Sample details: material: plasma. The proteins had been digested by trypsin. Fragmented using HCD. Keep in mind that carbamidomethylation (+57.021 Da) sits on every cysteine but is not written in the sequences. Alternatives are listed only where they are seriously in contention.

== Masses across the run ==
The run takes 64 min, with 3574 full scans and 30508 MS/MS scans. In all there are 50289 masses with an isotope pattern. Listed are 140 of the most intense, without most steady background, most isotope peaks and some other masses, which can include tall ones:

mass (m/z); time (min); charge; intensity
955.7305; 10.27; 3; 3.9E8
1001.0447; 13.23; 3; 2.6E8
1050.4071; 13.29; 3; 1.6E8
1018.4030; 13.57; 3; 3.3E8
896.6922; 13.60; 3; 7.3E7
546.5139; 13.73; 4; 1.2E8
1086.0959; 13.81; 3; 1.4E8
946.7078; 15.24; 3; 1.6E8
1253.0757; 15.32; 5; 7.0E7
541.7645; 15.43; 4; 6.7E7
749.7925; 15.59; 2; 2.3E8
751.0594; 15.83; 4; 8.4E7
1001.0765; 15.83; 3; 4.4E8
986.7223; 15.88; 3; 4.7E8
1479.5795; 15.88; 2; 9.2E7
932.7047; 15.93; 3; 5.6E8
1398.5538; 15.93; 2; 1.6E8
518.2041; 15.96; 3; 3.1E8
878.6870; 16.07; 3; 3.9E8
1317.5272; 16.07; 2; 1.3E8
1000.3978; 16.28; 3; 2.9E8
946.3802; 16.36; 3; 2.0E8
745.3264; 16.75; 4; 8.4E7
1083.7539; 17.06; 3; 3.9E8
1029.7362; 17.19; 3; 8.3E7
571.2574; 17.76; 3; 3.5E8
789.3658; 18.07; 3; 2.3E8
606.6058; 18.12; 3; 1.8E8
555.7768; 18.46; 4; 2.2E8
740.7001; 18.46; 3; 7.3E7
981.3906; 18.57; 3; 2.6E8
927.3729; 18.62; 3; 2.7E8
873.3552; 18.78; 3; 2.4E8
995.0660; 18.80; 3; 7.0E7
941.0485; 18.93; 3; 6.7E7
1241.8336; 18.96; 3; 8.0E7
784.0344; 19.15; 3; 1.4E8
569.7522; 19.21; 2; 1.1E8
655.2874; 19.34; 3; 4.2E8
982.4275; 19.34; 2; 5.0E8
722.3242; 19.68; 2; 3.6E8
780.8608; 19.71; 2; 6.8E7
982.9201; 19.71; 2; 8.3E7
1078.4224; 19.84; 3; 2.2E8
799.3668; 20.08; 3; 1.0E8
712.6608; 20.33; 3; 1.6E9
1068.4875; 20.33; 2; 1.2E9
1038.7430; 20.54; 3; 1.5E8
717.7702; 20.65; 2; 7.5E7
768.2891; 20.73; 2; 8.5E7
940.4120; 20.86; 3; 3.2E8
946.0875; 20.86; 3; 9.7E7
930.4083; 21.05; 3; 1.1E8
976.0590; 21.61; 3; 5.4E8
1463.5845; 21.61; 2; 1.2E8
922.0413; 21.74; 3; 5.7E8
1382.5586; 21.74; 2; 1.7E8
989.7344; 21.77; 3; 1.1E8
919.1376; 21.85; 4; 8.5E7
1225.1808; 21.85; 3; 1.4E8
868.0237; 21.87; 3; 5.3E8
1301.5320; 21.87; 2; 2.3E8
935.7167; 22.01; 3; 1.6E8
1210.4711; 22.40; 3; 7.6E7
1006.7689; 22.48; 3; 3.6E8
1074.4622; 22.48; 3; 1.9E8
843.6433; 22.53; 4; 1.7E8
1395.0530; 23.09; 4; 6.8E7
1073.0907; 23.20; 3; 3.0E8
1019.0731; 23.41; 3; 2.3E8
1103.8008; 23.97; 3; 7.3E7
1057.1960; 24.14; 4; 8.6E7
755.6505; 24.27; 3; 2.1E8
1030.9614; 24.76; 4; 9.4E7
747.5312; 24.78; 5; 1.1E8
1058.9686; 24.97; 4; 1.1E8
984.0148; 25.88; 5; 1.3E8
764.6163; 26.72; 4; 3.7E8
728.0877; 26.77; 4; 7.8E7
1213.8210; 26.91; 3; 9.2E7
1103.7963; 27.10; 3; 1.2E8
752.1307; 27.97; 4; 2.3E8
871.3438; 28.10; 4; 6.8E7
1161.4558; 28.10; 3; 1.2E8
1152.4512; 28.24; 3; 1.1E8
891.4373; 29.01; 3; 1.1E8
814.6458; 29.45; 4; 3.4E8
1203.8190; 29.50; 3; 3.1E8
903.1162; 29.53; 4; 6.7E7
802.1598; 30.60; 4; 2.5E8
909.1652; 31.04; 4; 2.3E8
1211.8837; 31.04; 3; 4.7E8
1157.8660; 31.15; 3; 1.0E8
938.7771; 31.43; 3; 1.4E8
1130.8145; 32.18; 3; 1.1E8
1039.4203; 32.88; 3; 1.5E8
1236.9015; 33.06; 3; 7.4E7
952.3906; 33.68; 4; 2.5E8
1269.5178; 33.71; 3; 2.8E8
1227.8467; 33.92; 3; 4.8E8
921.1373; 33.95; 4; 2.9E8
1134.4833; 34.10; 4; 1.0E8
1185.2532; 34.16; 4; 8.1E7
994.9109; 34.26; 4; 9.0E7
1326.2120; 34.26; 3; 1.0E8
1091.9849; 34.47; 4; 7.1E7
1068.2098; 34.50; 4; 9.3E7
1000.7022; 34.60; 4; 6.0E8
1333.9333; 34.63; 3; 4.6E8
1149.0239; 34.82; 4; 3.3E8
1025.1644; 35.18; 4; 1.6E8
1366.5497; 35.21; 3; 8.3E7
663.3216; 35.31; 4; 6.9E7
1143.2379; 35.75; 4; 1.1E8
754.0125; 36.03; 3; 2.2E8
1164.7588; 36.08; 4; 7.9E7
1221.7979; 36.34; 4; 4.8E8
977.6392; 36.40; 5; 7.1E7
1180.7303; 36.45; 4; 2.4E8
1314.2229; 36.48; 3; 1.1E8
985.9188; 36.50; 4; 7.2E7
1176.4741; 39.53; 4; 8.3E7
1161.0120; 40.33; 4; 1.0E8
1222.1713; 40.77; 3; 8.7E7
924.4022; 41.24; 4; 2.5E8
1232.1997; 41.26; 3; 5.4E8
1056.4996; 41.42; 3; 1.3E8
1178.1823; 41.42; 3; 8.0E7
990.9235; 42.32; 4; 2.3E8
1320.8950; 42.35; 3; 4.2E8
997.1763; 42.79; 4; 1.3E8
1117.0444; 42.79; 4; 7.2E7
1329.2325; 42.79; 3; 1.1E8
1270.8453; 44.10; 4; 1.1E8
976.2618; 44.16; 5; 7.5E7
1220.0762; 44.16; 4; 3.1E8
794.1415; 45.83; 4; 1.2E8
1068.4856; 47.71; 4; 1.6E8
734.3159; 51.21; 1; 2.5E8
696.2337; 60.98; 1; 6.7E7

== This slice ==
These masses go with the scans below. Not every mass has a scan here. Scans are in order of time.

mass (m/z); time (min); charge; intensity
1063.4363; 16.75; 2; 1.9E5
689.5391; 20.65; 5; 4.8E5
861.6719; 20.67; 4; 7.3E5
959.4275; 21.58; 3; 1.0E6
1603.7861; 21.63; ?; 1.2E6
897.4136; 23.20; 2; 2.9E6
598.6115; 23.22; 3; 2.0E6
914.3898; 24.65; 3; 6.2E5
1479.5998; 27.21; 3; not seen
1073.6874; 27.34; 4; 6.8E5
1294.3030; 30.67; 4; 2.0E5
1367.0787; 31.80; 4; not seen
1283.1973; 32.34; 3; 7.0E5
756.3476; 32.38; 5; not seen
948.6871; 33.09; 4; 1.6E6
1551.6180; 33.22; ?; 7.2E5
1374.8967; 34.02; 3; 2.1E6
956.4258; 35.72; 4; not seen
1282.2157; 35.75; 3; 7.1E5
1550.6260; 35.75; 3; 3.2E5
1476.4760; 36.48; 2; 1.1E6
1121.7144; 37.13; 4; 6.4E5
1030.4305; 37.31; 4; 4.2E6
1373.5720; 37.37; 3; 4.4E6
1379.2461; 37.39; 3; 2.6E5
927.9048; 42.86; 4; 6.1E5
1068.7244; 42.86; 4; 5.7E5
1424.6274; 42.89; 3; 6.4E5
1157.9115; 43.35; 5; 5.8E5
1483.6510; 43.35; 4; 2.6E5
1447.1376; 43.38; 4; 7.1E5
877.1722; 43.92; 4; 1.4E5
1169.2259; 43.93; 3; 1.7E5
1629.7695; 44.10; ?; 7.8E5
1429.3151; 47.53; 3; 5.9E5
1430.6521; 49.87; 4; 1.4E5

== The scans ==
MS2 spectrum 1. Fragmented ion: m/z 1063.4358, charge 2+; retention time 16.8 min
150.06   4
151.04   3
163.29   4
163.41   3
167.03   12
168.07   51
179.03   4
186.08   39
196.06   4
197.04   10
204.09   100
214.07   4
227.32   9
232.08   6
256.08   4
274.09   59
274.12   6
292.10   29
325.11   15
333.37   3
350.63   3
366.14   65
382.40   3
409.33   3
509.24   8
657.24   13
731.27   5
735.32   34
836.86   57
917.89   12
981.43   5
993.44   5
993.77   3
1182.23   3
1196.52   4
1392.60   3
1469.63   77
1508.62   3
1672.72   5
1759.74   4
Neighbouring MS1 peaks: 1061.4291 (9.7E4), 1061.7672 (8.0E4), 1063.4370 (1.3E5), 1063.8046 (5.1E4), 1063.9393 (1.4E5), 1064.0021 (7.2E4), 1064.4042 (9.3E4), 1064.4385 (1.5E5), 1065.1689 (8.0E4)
Assignment: not identified

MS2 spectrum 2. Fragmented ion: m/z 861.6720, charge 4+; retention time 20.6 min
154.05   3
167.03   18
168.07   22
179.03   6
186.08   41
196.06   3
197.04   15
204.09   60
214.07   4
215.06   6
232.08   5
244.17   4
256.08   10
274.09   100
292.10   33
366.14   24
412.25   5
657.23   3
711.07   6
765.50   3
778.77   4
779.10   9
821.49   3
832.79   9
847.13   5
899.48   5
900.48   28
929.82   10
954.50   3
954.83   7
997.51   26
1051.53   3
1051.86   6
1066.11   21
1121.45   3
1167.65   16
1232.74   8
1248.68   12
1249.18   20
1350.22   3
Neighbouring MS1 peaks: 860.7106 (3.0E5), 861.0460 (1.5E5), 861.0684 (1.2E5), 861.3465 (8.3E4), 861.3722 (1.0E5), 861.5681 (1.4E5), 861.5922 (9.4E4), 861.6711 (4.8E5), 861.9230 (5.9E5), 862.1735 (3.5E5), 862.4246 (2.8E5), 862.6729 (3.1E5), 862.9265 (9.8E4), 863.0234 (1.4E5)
Assignment: no confident match

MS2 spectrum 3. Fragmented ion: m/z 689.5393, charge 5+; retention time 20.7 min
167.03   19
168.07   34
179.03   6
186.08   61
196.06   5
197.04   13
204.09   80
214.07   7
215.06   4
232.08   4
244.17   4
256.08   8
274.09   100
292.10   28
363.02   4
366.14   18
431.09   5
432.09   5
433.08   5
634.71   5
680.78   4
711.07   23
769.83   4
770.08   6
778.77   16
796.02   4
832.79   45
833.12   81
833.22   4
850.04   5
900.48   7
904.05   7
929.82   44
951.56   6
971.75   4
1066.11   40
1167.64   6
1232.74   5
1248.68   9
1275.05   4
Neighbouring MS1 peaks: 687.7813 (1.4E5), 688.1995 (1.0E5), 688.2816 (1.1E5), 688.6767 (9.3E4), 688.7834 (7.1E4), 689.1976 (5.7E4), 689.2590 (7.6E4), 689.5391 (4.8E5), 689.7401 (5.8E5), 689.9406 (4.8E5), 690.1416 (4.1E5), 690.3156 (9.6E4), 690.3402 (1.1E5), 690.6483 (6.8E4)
Assignment: no peptide assigned

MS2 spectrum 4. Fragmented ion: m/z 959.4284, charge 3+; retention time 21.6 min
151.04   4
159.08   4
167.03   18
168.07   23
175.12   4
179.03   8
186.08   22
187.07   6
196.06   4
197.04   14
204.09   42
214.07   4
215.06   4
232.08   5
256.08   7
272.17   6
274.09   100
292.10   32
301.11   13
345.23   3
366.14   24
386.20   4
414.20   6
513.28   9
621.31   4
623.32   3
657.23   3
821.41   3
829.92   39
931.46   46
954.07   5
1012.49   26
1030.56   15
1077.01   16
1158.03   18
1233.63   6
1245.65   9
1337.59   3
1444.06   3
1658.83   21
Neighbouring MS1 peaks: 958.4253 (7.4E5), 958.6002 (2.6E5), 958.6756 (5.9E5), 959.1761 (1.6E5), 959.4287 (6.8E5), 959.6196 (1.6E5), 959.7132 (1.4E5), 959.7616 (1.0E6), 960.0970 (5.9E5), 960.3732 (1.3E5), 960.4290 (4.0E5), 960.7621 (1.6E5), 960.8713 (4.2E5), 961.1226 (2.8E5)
Assignment: DANISQPETTKEGLR plus an N-glycan near 1216 Da; its composition is open, taking the precursor as the M+1 isotope peak - fairly high, 90%
Assignments: 175.12 -> y1 | 345.23 -> y3 | 1030.56 -> y9 | 1245.65 -> y11 | 623.32 -> y11²⁺ | 187.07 -> b2 | 301.11 -> b3 | 414.20 -> b4 | 159.08 -> a2 | 386.20 -> a4 | 168.07 -> oxonium HexNAc-2H2O | 186.08 -> oxonium HexNAc-H2O | 204.09 -> oxonium HexNAc | 366.14 -> oxonium HexHexNAc | 621.31 -> Y1³⁺ | 829.92 -> Y0²⁺ | 931.46 -> Y1²⁺ | 1658.83 -> Y0

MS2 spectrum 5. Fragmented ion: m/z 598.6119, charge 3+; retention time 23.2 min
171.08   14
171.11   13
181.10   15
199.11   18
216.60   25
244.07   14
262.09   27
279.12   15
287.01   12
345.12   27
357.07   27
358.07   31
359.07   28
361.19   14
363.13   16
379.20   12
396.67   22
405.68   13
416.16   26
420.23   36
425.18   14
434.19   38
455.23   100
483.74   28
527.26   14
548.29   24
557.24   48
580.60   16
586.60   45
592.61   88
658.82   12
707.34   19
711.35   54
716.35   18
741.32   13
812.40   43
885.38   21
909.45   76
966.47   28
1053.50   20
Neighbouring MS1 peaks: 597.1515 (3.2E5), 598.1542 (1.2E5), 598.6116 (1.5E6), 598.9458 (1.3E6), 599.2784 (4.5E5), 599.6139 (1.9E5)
Assignment: CTTPPPSSGPTYQCLK - high, 99%
Assignments: 420.23 -> y3 | 548.29 -> y4 | 711.35 -> y5 | 812.40 -> y6 | 909.45 -> y7 | 455.23 -> y7²⁺ | 966.47 -> y8 | 483.74 -> y8²⁺ | 1053.50 -> y9 | 527.26 -> y9²⁺ | 716.35 -> y13²⁺ | 262.09 -> b2 | 363.13 -> b3 | 557.24 -> b5 | 741.32 -> b7 | 885.38 -> b9 | 658.82 -> y12-H2O²⁺ | 707.34 -> y13-H2O²⁺ | 244.07 -> b2-H2O | 345.12 -> b3-H2O | 592.61 -> p-H2O³⁺ | 171.11 -> internal TP-CO | 181.10 -> internal TP-H2O | 199.11 -> internal TP | 379.20 -> internal PPPS

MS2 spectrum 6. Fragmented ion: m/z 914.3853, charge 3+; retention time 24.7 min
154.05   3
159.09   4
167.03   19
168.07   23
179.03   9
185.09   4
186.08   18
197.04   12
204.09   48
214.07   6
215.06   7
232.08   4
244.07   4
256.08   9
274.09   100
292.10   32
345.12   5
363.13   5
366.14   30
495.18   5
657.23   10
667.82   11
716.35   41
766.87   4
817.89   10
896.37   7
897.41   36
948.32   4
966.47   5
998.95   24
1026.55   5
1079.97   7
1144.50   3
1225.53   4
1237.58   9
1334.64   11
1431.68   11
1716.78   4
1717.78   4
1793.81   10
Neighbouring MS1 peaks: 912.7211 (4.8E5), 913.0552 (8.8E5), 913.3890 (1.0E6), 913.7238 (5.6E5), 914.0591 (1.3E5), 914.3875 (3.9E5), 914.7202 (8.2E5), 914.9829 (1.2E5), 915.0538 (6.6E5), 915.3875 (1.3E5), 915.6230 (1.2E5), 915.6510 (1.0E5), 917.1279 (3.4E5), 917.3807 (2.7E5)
Assignment: no reliable match

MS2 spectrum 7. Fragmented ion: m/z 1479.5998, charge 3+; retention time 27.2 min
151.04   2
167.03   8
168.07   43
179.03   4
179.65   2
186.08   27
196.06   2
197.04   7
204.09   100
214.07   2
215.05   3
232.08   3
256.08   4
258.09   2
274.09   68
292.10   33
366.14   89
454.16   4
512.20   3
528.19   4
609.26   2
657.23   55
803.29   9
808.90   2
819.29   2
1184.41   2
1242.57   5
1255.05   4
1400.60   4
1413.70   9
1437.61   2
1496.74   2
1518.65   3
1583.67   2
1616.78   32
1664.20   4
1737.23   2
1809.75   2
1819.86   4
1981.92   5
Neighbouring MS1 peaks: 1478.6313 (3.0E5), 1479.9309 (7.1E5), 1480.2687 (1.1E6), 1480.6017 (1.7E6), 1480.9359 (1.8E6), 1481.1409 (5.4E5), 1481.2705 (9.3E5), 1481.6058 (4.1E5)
Assignment: no confident match

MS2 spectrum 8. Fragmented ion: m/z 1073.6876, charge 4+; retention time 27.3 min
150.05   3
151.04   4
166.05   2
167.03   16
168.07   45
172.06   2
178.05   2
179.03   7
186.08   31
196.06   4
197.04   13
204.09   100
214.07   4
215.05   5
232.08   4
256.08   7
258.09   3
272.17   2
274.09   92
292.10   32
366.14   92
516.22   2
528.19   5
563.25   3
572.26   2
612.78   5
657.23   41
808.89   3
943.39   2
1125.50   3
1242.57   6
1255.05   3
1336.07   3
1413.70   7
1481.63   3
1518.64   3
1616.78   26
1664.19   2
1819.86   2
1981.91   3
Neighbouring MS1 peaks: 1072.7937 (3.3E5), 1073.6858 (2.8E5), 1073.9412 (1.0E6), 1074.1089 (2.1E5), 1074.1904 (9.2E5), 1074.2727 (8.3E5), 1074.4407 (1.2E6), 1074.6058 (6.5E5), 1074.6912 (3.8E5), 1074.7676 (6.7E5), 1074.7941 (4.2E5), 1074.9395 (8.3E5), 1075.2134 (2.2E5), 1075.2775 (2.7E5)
Assignment: no peptide assigned

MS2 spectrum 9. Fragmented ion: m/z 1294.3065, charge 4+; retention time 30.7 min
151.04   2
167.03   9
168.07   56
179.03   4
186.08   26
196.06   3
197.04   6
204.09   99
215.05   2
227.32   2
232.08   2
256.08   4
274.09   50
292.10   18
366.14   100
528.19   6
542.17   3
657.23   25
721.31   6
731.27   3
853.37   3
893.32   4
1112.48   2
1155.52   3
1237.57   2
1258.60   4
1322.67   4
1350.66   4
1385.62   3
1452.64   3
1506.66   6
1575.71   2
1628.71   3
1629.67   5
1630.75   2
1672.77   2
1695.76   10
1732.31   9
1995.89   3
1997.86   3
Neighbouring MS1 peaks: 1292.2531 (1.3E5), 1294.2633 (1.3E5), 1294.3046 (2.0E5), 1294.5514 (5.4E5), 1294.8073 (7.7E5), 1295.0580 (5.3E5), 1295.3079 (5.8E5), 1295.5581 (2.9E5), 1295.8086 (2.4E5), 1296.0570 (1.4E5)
Assignment: unassigned

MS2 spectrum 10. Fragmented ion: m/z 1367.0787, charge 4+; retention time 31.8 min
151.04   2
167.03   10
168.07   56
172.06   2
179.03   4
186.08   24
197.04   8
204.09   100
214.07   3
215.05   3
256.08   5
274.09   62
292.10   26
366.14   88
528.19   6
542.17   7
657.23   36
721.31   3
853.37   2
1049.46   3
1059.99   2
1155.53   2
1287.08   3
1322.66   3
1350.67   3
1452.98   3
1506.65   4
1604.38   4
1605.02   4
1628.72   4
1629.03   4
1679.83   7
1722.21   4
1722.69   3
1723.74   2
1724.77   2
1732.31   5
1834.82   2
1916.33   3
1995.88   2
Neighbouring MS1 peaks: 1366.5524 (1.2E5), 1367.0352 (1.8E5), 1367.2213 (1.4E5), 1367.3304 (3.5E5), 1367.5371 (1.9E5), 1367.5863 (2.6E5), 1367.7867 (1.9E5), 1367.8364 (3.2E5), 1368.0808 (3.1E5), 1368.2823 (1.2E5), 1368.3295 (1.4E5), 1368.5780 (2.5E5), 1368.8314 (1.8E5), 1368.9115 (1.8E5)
Assignment: unidentified

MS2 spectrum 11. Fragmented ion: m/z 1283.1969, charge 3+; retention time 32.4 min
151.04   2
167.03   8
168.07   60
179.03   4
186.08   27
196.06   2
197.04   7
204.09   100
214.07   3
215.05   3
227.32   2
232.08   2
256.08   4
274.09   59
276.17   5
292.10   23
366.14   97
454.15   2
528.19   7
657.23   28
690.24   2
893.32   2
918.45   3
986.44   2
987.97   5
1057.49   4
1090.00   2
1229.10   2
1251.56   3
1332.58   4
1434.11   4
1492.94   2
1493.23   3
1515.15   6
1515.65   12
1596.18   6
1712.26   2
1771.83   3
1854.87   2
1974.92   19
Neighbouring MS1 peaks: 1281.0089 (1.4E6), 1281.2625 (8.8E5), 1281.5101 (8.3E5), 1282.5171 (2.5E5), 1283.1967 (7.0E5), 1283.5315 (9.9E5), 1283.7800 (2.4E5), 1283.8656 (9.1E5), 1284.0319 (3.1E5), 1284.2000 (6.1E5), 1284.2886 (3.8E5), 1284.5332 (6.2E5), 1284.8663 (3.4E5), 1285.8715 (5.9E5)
Assignment: VCQDCPLLAPLN[Glycan:HexNAc4Hex6NeuAc1]DTR - fairly high, 90%
Assignments: 276.17 -> y2 | 986.44 -> b8 | 1057.49 -> b9 | 168.07 -> oxonium HexNAc-2H2O | 186.08 -> oxonium HexNAc-H2O | 204.09 -> oxonium HexNAc | 274.09 -> oxonium NeuAc-H2O | 292.10 -> oxonium NeuAc | 366.14 -> oxonium HexHexNAc | 528.19 -> oxonium Hex2HexNAc | 657.23 -> oxonium HexHexNAcNeuAc | 987.97 -> Y1²⁺ | 1251.56 -> Y4²⁺ | 1332.58 -> Y5²⁺ | 1771.83 -> Y0 | 1974.92 -> Y1

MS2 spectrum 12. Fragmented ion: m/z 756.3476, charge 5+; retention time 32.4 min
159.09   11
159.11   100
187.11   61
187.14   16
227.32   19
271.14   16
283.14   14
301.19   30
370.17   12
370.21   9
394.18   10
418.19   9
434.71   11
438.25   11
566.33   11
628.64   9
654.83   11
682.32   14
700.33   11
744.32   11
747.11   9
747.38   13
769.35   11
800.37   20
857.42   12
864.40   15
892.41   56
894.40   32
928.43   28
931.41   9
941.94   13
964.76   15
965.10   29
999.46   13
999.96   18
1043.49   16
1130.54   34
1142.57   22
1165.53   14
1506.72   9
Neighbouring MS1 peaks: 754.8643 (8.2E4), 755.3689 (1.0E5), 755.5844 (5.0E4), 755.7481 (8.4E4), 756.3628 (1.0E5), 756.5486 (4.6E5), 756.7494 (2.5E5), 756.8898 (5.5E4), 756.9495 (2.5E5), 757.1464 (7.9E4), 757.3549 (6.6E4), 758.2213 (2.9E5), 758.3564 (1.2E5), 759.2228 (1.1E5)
Assignment: SVSGSPGQSVTISCTGTSSDVGGYNYVSWYQQHPGK - fairly high, 90%
Assignments: 301.19 -> y3 | 438.25 -> y4 | 857.42 -> y7 | 1130.54 -> y9 | 1506.72 -> y12 | 892.41 -> y15²⁺ | 941.94 -> y16²⁺ | 999.46 -> y17²⁺ | 1165.53 -> y21²⁺ | 964.76 -> y26³⁺ | 187.11 -> b2 | 418.19 -> b5 | 700.33 -> b8 | 682.32 -> b8-H2O | 769.35 -> b9-H2O | 159.11 -> a2 | 283.14 -> internal PGQ | 370.17 -> internal SPGQ | 394.18 -> internal QQH | 159.09 -> imm W | 965.10 -> y26³⁺+i | 999.96 -> y17²⁺+i

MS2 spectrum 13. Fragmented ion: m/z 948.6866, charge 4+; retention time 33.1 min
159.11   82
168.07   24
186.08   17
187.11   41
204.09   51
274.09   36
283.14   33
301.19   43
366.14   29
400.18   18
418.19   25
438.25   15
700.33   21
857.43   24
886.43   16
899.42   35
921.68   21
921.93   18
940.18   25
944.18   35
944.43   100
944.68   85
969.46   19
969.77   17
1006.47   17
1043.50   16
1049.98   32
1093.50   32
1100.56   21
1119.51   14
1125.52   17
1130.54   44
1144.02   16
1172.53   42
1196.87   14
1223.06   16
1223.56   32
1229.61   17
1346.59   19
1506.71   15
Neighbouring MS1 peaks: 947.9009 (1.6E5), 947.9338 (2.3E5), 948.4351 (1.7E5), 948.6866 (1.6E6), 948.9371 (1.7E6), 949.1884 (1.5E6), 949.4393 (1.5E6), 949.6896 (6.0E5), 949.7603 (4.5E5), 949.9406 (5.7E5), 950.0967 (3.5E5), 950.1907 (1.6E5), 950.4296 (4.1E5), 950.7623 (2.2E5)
Assignment: no peptide assigned

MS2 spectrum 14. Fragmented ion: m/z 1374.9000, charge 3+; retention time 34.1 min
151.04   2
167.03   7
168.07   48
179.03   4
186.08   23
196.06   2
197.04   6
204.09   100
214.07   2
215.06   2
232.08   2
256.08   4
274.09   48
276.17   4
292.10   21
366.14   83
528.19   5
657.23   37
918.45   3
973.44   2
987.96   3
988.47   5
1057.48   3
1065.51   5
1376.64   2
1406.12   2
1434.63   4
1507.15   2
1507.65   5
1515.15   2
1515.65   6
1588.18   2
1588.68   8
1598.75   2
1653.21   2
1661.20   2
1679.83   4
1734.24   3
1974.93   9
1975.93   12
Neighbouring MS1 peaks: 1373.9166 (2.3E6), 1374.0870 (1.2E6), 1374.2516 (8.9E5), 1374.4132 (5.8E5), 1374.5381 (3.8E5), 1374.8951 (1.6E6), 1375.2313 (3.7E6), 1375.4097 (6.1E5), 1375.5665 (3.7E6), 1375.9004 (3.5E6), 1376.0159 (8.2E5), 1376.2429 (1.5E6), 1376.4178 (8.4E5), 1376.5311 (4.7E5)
Assignment: unknown

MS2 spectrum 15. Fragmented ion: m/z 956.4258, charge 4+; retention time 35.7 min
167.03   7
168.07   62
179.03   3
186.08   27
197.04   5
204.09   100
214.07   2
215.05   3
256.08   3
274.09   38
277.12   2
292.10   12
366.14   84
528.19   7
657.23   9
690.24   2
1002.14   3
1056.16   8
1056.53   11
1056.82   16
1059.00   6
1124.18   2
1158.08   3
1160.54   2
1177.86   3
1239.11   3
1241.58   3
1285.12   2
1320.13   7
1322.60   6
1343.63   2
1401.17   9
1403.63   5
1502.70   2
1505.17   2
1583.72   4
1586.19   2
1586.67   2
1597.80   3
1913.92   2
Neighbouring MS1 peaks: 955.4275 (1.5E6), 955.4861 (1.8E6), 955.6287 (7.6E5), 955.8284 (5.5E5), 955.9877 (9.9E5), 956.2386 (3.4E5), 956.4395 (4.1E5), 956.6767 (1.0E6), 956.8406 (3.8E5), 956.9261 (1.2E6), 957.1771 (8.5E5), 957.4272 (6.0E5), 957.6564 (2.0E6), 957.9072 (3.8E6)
Assignment: unknown

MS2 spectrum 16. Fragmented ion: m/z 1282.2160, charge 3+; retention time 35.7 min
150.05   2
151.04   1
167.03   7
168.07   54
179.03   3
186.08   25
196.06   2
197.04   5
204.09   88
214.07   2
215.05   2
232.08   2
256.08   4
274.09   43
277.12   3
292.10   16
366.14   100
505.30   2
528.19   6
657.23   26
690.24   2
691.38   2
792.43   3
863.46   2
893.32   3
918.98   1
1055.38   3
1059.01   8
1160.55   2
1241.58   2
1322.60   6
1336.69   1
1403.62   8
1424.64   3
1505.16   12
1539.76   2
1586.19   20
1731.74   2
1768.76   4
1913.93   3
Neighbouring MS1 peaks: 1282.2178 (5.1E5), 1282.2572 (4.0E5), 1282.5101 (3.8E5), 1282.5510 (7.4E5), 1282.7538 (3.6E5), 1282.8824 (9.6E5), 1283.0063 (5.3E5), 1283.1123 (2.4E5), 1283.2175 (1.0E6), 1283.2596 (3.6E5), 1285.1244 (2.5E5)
Assignment: FEVDSPVYNATWSASLK carrying about 1931 Da of N-glycan of unsettled composition - fairly high, 90%
Assignments: 505.30 -> y5 | 691.38 -> y6 | 792.43 -> y7 | 863.46 -> y8 | 1336.69 -> y12 | 277.12 -> b2 | 168.07 -> oxonium HexNAc-2H2O | 186.08 -> oxonium HexNAc-H2O | 204.09 -> oxonium HexNAc | 366.14 -> oxonium HexHexNAc | 528.19 -> oxonium Hex2HexNAc | 1059.01 -> Y1²⁺ | 1160.55 -> Y2²⁺ | 1241.58 -> Y3²⁺ | 1322.60 -> Y4²⁺ | 1403.62 -> Y5²⁺ | 1913.93 -> Y0

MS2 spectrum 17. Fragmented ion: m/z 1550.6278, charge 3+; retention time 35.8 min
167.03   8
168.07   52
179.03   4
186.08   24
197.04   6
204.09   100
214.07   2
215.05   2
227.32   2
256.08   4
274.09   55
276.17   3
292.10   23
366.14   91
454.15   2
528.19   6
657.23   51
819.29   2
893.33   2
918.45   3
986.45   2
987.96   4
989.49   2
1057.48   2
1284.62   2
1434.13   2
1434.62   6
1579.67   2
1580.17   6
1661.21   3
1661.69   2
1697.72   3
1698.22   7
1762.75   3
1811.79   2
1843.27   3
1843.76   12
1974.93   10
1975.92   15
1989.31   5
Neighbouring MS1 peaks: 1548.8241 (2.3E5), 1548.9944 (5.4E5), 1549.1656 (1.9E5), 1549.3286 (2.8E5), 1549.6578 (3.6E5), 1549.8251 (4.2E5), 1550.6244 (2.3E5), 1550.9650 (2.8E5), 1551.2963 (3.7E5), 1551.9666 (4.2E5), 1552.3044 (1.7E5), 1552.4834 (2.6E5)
Assignment: no reliable match

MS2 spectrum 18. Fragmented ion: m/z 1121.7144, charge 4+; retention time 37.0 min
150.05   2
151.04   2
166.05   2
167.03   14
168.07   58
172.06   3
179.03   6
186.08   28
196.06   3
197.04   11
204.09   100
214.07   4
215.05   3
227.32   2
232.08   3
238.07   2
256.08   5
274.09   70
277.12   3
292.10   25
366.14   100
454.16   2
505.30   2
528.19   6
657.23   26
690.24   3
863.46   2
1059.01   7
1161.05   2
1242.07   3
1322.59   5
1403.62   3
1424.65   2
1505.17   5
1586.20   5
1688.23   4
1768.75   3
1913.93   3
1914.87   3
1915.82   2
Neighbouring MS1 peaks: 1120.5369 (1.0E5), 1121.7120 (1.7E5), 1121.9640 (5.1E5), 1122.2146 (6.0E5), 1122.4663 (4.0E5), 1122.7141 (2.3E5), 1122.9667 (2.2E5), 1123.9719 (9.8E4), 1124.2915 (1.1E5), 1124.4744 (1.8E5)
Assignment: no confident match

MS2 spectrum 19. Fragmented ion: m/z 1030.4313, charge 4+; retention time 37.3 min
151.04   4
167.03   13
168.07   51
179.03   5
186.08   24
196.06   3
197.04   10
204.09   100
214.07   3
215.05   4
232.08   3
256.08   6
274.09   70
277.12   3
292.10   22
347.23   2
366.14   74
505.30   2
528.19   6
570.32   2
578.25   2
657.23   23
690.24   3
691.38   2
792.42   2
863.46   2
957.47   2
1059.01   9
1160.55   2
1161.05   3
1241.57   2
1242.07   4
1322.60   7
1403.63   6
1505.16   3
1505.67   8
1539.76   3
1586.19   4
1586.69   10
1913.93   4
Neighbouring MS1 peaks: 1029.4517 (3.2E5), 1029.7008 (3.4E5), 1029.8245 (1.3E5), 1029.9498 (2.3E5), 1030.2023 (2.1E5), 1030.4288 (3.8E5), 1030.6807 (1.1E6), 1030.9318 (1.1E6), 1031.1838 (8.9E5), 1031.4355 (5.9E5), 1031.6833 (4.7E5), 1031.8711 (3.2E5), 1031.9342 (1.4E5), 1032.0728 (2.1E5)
Assignment: FEVDSPVYN[Glycan:HexNAc4Hex5NeuAc2]ATWSASLK - fairly high, 90%
Assignments: 347.23 -> y3 | 505.30 -> y5 | 691.38 -> y6 | 792.42 -> y7 | 863.46 -> y8 | 277.12 -> b2 | 578.25 -> b5 | 168.07 -> oxonium HexNAc-2H2O | 186.08 -> oxonium HexNAc-H2O | 204.09 -> oxonium HexNAc | 274.09 -> oxonium NeuAc-H2O | 292.10 -> oxonium NeuAc | 366.14 -> oxonium HexHexNAc | 528.19 -> oxonium Hex2HexNAc | 657.23 -> oxonium HexHexNAcNeuAc | 957.47 -> Y0²⁺ | 1059.01 -> Y1²⁺ | 1160.55 -> Y2²⁺ | 1241.57 -> Y3²⁺ | 1322.60 -> Y4²⁺ | 1403.63 -> Y5²⁺ | 1913.93 -> Y0 | 1161.05 -> Y2²⁺+i | 1242.07 -> Y3²⁺+i

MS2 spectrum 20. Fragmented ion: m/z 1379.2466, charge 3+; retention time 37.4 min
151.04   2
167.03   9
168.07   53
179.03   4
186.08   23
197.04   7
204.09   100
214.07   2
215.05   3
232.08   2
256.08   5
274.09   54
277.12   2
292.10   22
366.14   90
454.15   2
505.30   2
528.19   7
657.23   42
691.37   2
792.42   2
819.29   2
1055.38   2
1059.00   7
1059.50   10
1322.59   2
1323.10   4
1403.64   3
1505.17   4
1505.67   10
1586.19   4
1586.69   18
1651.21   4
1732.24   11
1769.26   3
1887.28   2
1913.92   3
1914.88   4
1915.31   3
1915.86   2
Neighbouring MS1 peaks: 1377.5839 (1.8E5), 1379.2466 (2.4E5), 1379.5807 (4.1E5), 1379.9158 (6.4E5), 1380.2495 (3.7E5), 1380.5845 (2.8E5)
Assignment: FEVDSPVYNATWSASLK plus an N-glycan near 2222 Da; its composition is open - fairly high, 90%
Assignments: 505.30 -> y5 | 691.37 -> y6 | 792.42 -> y7 | 277.12 -> b2 | 168.07 -> oxonium HexNAc-2H2O | 186.08 -> oxonium HexNAc-H2O | 204.09 -> oxonium HexNAc | 274.09 -> oxonium NeuAc-H2O | 292.10 -> oxonium NeuAc | 366.14 -> oxonium HexHexNAc | 528.19 -> oxonium Hex2HexNAc | 657.23 -> oxonium HexHexNAcNeuAc | 1059.00 -> Y1²⁺ | 1322.59 -> Y4²⁺ | 1403.64 -> Y5²⁺ | 1913.92 -> Y0 | 1059.50 -> Y1²⁺+i | 1323.10 -> Y4²⁺+i

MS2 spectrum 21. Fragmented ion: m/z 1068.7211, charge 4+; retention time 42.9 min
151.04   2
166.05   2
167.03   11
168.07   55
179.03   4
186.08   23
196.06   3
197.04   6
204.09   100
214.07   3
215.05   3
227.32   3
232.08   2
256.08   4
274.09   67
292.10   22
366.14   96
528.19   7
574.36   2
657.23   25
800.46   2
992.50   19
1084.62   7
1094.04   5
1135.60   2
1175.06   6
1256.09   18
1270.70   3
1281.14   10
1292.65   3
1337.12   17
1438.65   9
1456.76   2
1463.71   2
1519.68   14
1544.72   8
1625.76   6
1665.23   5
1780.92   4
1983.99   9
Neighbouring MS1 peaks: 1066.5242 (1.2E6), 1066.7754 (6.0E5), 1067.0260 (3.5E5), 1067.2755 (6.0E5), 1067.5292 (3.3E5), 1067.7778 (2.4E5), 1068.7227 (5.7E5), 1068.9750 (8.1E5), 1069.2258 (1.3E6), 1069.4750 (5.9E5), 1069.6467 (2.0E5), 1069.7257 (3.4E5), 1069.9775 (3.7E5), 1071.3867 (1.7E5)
Assignment: IVGGTN[Glycan:HexNAc4Hex5NeuAc1]SSWGEWPWQVSLQVK - fairly high, 90%
Assignments: 574.36 -> y5 | 1084.62 -> y9 | 1270.70 -> y10 | 1456.76 -> y12 | 168.07 -> oxonium HexNAc-2H2O | 186.08 -> oxonium HexNAc-H2O | 204.09 -> oxonium HexNAc | 274.09 -> oxonium NeuAc-H2O | 292.10 -> oxonium NeuAc | 366.14 -> oxonium HexHexNAc | 528.19 -> oxonium Hex2HexNAc | 657.23 -> oxonium HexHexNAcNeuAc | 1281.14 -> Y1²⁺ | 1463.71 -> Y3²⁺ | 1544.72 -> Y4²⁺ | 1625.76 -> Y5²⁺

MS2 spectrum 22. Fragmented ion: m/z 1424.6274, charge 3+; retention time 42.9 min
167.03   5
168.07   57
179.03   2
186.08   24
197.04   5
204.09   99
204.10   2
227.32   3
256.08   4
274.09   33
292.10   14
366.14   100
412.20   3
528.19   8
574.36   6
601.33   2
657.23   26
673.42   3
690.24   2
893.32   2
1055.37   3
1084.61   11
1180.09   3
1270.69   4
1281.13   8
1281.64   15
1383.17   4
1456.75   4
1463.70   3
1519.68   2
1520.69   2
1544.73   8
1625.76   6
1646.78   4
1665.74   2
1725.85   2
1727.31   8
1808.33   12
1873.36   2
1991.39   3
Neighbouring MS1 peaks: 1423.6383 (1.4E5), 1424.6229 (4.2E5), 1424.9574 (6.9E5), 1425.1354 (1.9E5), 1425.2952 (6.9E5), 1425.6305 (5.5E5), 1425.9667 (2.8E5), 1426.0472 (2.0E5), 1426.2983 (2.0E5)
Assignment: IVGGTN[Glycan:HexNAc4Hex5NeuAc1]SSWGEWPWQVSLQVK - fairly high, 90%
Assignments: 574.36 -> y5 | 673.42 -> y6 | 1084.61 -> y9 | 1270.69 -> y10 | 1456.75 -> y12 | 168.07 -> oxonium HexNAc-2H2O | 186.08 -> oxonium HexNAc-H2O | 204.09 -> oxonium HexNAc | 274.09 -> oxonium NeuAc-H2O | 292.10 -> oxonium NeuAc | 366.14 -> oxonium HexHexNAc | 528.19 -> oxonium Hex2HexNAc | 657.23 -> oxonium HexHexNAcNeuAc | 1281.13 -> Y1²⁺ | 1463.70 -> Y3²⁺ | 1544.73 -> Y4²⁺ | 1625.76 -> Y5²⁺ | 412.20 -> internal PWQ | 1281.64 -> Y1²⁺+i

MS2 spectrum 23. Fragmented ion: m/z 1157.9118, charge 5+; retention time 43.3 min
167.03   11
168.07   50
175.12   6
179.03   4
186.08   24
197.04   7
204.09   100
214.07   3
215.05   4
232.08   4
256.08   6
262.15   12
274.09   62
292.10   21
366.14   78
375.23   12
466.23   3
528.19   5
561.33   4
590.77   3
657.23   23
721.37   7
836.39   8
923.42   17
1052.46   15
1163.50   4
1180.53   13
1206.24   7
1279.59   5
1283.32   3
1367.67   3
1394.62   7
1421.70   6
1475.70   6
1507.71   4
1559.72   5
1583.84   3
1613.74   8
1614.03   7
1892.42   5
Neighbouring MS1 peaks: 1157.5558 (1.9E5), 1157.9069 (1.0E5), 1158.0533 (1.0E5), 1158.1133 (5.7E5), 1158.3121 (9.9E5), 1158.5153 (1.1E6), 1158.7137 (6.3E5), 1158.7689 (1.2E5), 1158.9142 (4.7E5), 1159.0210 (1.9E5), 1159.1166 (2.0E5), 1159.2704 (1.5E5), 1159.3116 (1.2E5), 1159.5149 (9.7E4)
Assignment: no confident match

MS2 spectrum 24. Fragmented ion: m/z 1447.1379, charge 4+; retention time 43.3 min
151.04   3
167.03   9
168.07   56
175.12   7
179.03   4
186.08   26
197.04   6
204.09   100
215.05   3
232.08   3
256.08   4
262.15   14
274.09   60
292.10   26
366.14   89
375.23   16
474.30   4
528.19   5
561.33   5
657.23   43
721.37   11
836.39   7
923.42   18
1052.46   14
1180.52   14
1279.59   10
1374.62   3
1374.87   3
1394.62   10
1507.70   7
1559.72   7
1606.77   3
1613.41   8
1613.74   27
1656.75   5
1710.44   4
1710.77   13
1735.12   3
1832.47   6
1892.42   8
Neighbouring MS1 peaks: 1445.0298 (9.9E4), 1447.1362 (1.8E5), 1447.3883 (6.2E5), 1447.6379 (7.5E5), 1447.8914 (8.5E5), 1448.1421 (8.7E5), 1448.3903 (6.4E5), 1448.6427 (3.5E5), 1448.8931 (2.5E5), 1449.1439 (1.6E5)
Assignment: none found

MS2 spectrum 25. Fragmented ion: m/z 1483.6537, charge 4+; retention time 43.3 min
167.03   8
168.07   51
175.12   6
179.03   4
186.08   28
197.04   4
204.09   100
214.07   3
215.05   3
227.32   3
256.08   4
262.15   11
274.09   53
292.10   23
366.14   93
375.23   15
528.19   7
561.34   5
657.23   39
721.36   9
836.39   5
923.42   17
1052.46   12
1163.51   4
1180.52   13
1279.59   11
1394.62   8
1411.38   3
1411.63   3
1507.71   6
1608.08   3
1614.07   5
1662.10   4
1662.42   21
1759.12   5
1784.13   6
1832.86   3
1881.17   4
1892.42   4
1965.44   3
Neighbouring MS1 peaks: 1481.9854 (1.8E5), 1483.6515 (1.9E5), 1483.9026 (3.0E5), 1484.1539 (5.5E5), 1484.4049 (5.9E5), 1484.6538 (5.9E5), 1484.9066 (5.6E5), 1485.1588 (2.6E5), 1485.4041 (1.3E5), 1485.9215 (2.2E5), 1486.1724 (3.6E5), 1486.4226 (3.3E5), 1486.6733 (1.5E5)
Assignment: IADAHLDRVEN[Glycan:HexNAc4Hex5Fuc1NeuAc2]TTVYYLVLDVQESDCSVLSR - fairly high, 90%
Assignments: 175.12 -> y1 | 262.15 -> y2 | 375.23 -> y3 | 561.34 -> y5 | 721.36 -> y6 | 836.39 -> y7 | 923.42 -> y8 | 1052.46 -> y9 | 1180.52 -> y10 | 1279.59 -> y11 | 1394.62 -> y12 | 1507.71 -> y13 | 1163.51 -> y10-NH3 | 168.07 -> oxonium HexNAc-2H2O | 186.08 -> oxonium HexNAc-H2O | 204.09 -> oxonium HexNAc | 274.09 -> oxonium NeuAc-H2O | 292.10 -> oxonium NeuAc | 366.14 -> oxonium HexHexNAc | 528.19 -> oxonium Hex2HexNAc | 657.23 -> oxonium HexHexNAcNeuAc | 1892.42 -> Y1²⁺ | 1965.44 -> Y1+Fuc²⁺

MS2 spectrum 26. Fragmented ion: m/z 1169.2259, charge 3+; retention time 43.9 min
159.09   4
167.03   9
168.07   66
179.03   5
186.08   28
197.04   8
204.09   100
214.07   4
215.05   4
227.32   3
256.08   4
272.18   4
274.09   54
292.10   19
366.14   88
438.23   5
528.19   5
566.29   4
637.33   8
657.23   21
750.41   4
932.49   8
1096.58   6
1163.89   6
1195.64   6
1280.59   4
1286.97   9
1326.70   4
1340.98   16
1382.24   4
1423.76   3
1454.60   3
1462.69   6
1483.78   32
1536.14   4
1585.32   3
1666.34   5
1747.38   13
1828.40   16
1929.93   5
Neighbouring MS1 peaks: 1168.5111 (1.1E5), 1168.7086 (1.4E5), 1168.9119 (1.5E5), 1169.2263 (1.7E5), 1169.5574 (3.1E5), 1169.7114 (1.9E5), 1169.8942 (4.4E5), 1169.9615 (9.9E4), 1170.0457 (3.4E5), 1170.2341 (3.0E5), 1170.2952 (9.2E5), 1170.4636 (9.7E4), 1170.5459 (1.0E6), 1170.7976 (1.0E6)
Assignment: WLNEQRYYGGGYGSTQATFMVFQALAQYQK - low, 60%
Assignments: 438.23 -> y3 | 566.29 -> y4 | 637.33 -> y5 | 750.41 -> y6 | 1096.58 -> y9 | 1195.64 -> y10 | 1326.70 -> y11 | 932.49 -> y8-NH3 | 272.18 -> a2 | 159.09 -> imm W

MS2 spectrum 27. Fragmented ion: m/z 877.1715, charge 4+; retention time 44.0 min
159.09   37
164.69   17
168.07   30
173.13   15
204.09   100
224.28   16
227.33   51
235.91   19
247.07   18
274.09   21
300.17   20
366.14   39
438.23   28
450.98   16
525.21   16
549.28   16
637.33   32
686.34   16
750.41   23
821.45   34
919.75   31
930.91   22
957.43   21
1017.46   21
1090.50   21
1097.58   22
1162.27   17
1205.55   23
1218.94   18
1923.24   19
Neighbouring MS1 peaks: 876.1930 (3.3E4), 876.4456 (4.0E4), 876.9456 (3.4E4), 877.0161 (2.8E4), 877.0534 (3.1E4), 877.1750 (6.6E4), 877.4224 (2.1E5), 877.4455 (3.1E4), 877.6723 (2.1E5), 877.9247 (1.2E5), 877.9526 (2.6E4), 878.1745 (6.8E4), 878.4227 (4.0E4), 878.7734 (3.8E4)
Assignment: WLNEQRYYGGGYGSTQATFMVFQALAQYQK - fairly high, 90%
Assignments: 438.23 -> y3 | 637.33 -> y5 | 750.41 -> y6 | 821.45 -> y7 | 300.17 -> b2 | 930.91 -> b16²⁺ | 1090.50 -> b19²⁺ | 1205.55 -> b21²⁺ | 957.43 -> b17-H2O²⁺ | 159.09 -> imm W

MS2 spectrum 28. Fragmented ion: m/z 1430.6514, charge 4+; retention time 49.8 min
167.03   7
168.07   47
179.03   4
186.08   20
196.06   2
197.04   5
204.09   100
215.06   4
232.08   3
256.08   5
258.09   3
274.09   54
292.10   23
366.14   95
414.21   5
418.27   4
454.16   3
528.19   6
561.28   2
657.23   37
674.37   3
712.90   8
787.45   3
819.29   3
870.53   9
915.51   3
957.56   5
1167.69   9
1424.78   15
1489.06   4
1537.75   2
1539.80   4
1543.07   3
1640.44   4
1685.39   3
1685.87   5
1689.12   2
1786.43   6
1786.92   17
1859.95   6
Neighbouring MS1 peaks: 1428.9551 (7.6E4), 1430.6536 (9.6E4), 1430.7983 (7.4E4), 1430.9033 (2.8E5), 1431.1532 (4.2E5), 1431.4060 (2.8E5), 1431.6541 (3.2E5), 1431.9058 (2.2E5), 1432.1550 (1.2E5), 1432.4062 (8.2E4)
Assignment: unassigned

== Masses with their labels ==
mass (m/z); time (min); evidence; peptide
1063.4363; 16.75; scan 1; unknown
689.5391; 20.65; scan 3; unknown
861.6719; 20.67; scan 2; unknown
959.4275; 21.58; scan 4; DANISQPETTKEGLR, glycosylated (about 1216 Da of glycan, composition uncertain), taking the precursor as the M+1 isotope peak
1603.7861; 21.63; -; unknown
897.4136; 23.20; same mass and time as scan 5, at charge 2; CTTPPPSSGPTYQCLK
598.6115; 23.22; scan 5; CTTPPPSSGPTYQCLK
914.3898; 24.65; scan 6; unknown
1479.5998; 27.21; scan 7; unknown
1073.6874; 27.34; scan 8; unknown
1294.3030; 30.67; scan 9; unknown
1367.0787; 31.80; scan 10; unknown
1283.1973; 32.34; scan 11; VCQDCPLLAPLN[Glycan:HexNAc4Hex6NeuAc1]DTR
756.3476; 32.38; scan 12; SVSGSPGQSVTISCTGTSSDVGGYNYVSWYQQHPGK
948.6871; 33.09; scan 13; unknown
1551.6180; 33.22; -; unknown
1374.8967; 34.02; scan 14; unknown
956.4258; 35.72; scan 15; unknown
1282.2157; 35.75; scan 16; FEVDSPVYNATWSASLK plus an N-glycan near 1931 Da; its composition is open
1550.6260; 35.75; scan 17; unknown
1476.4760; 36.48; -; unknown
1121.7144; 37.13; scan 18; unknown
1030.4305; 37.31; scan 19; FEVDSPVYN[Glycan:HexNAc4Hex5NeuAc2]ATWSASLK
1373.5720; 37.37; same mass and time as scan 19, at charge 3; FEVDSPVYN[Glycan:HexNAc4Hex5NeuAc2]ATWSASLK
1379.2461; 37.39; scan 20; FEVDSPVYNATWSASLK plus an N-glycan near 2222 Da; its composition is open
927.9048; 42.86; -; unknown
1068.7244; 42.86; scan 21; IVGGTN[Glycan:HexNAc4Hex5NeuAc1]SSWGEWPWQVSLQVK
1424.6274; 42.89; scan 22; IVGGTN[Glycan:HexNAc4Hex5NeuAc1]SSWGEWPWQVSLQVK
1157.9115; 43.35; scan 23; unknown
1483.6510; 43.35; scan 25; IADAHLDRVEN[Glycan:HexNAc4Hex5Fuc1NeuAc2]TTVYYLVLDVQESDCSVLSR
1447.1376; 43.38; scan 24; unknown
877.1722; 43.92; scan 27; WLNEQRYYGGGYGSTQATFMVFQALAQYQK
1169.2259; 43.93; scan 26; WLNEQRYYGGGYGSTQATFMVFQALAQYQK (uncertain)
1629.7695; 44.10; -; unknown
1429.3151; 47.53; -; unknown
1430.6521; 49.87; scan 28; unknown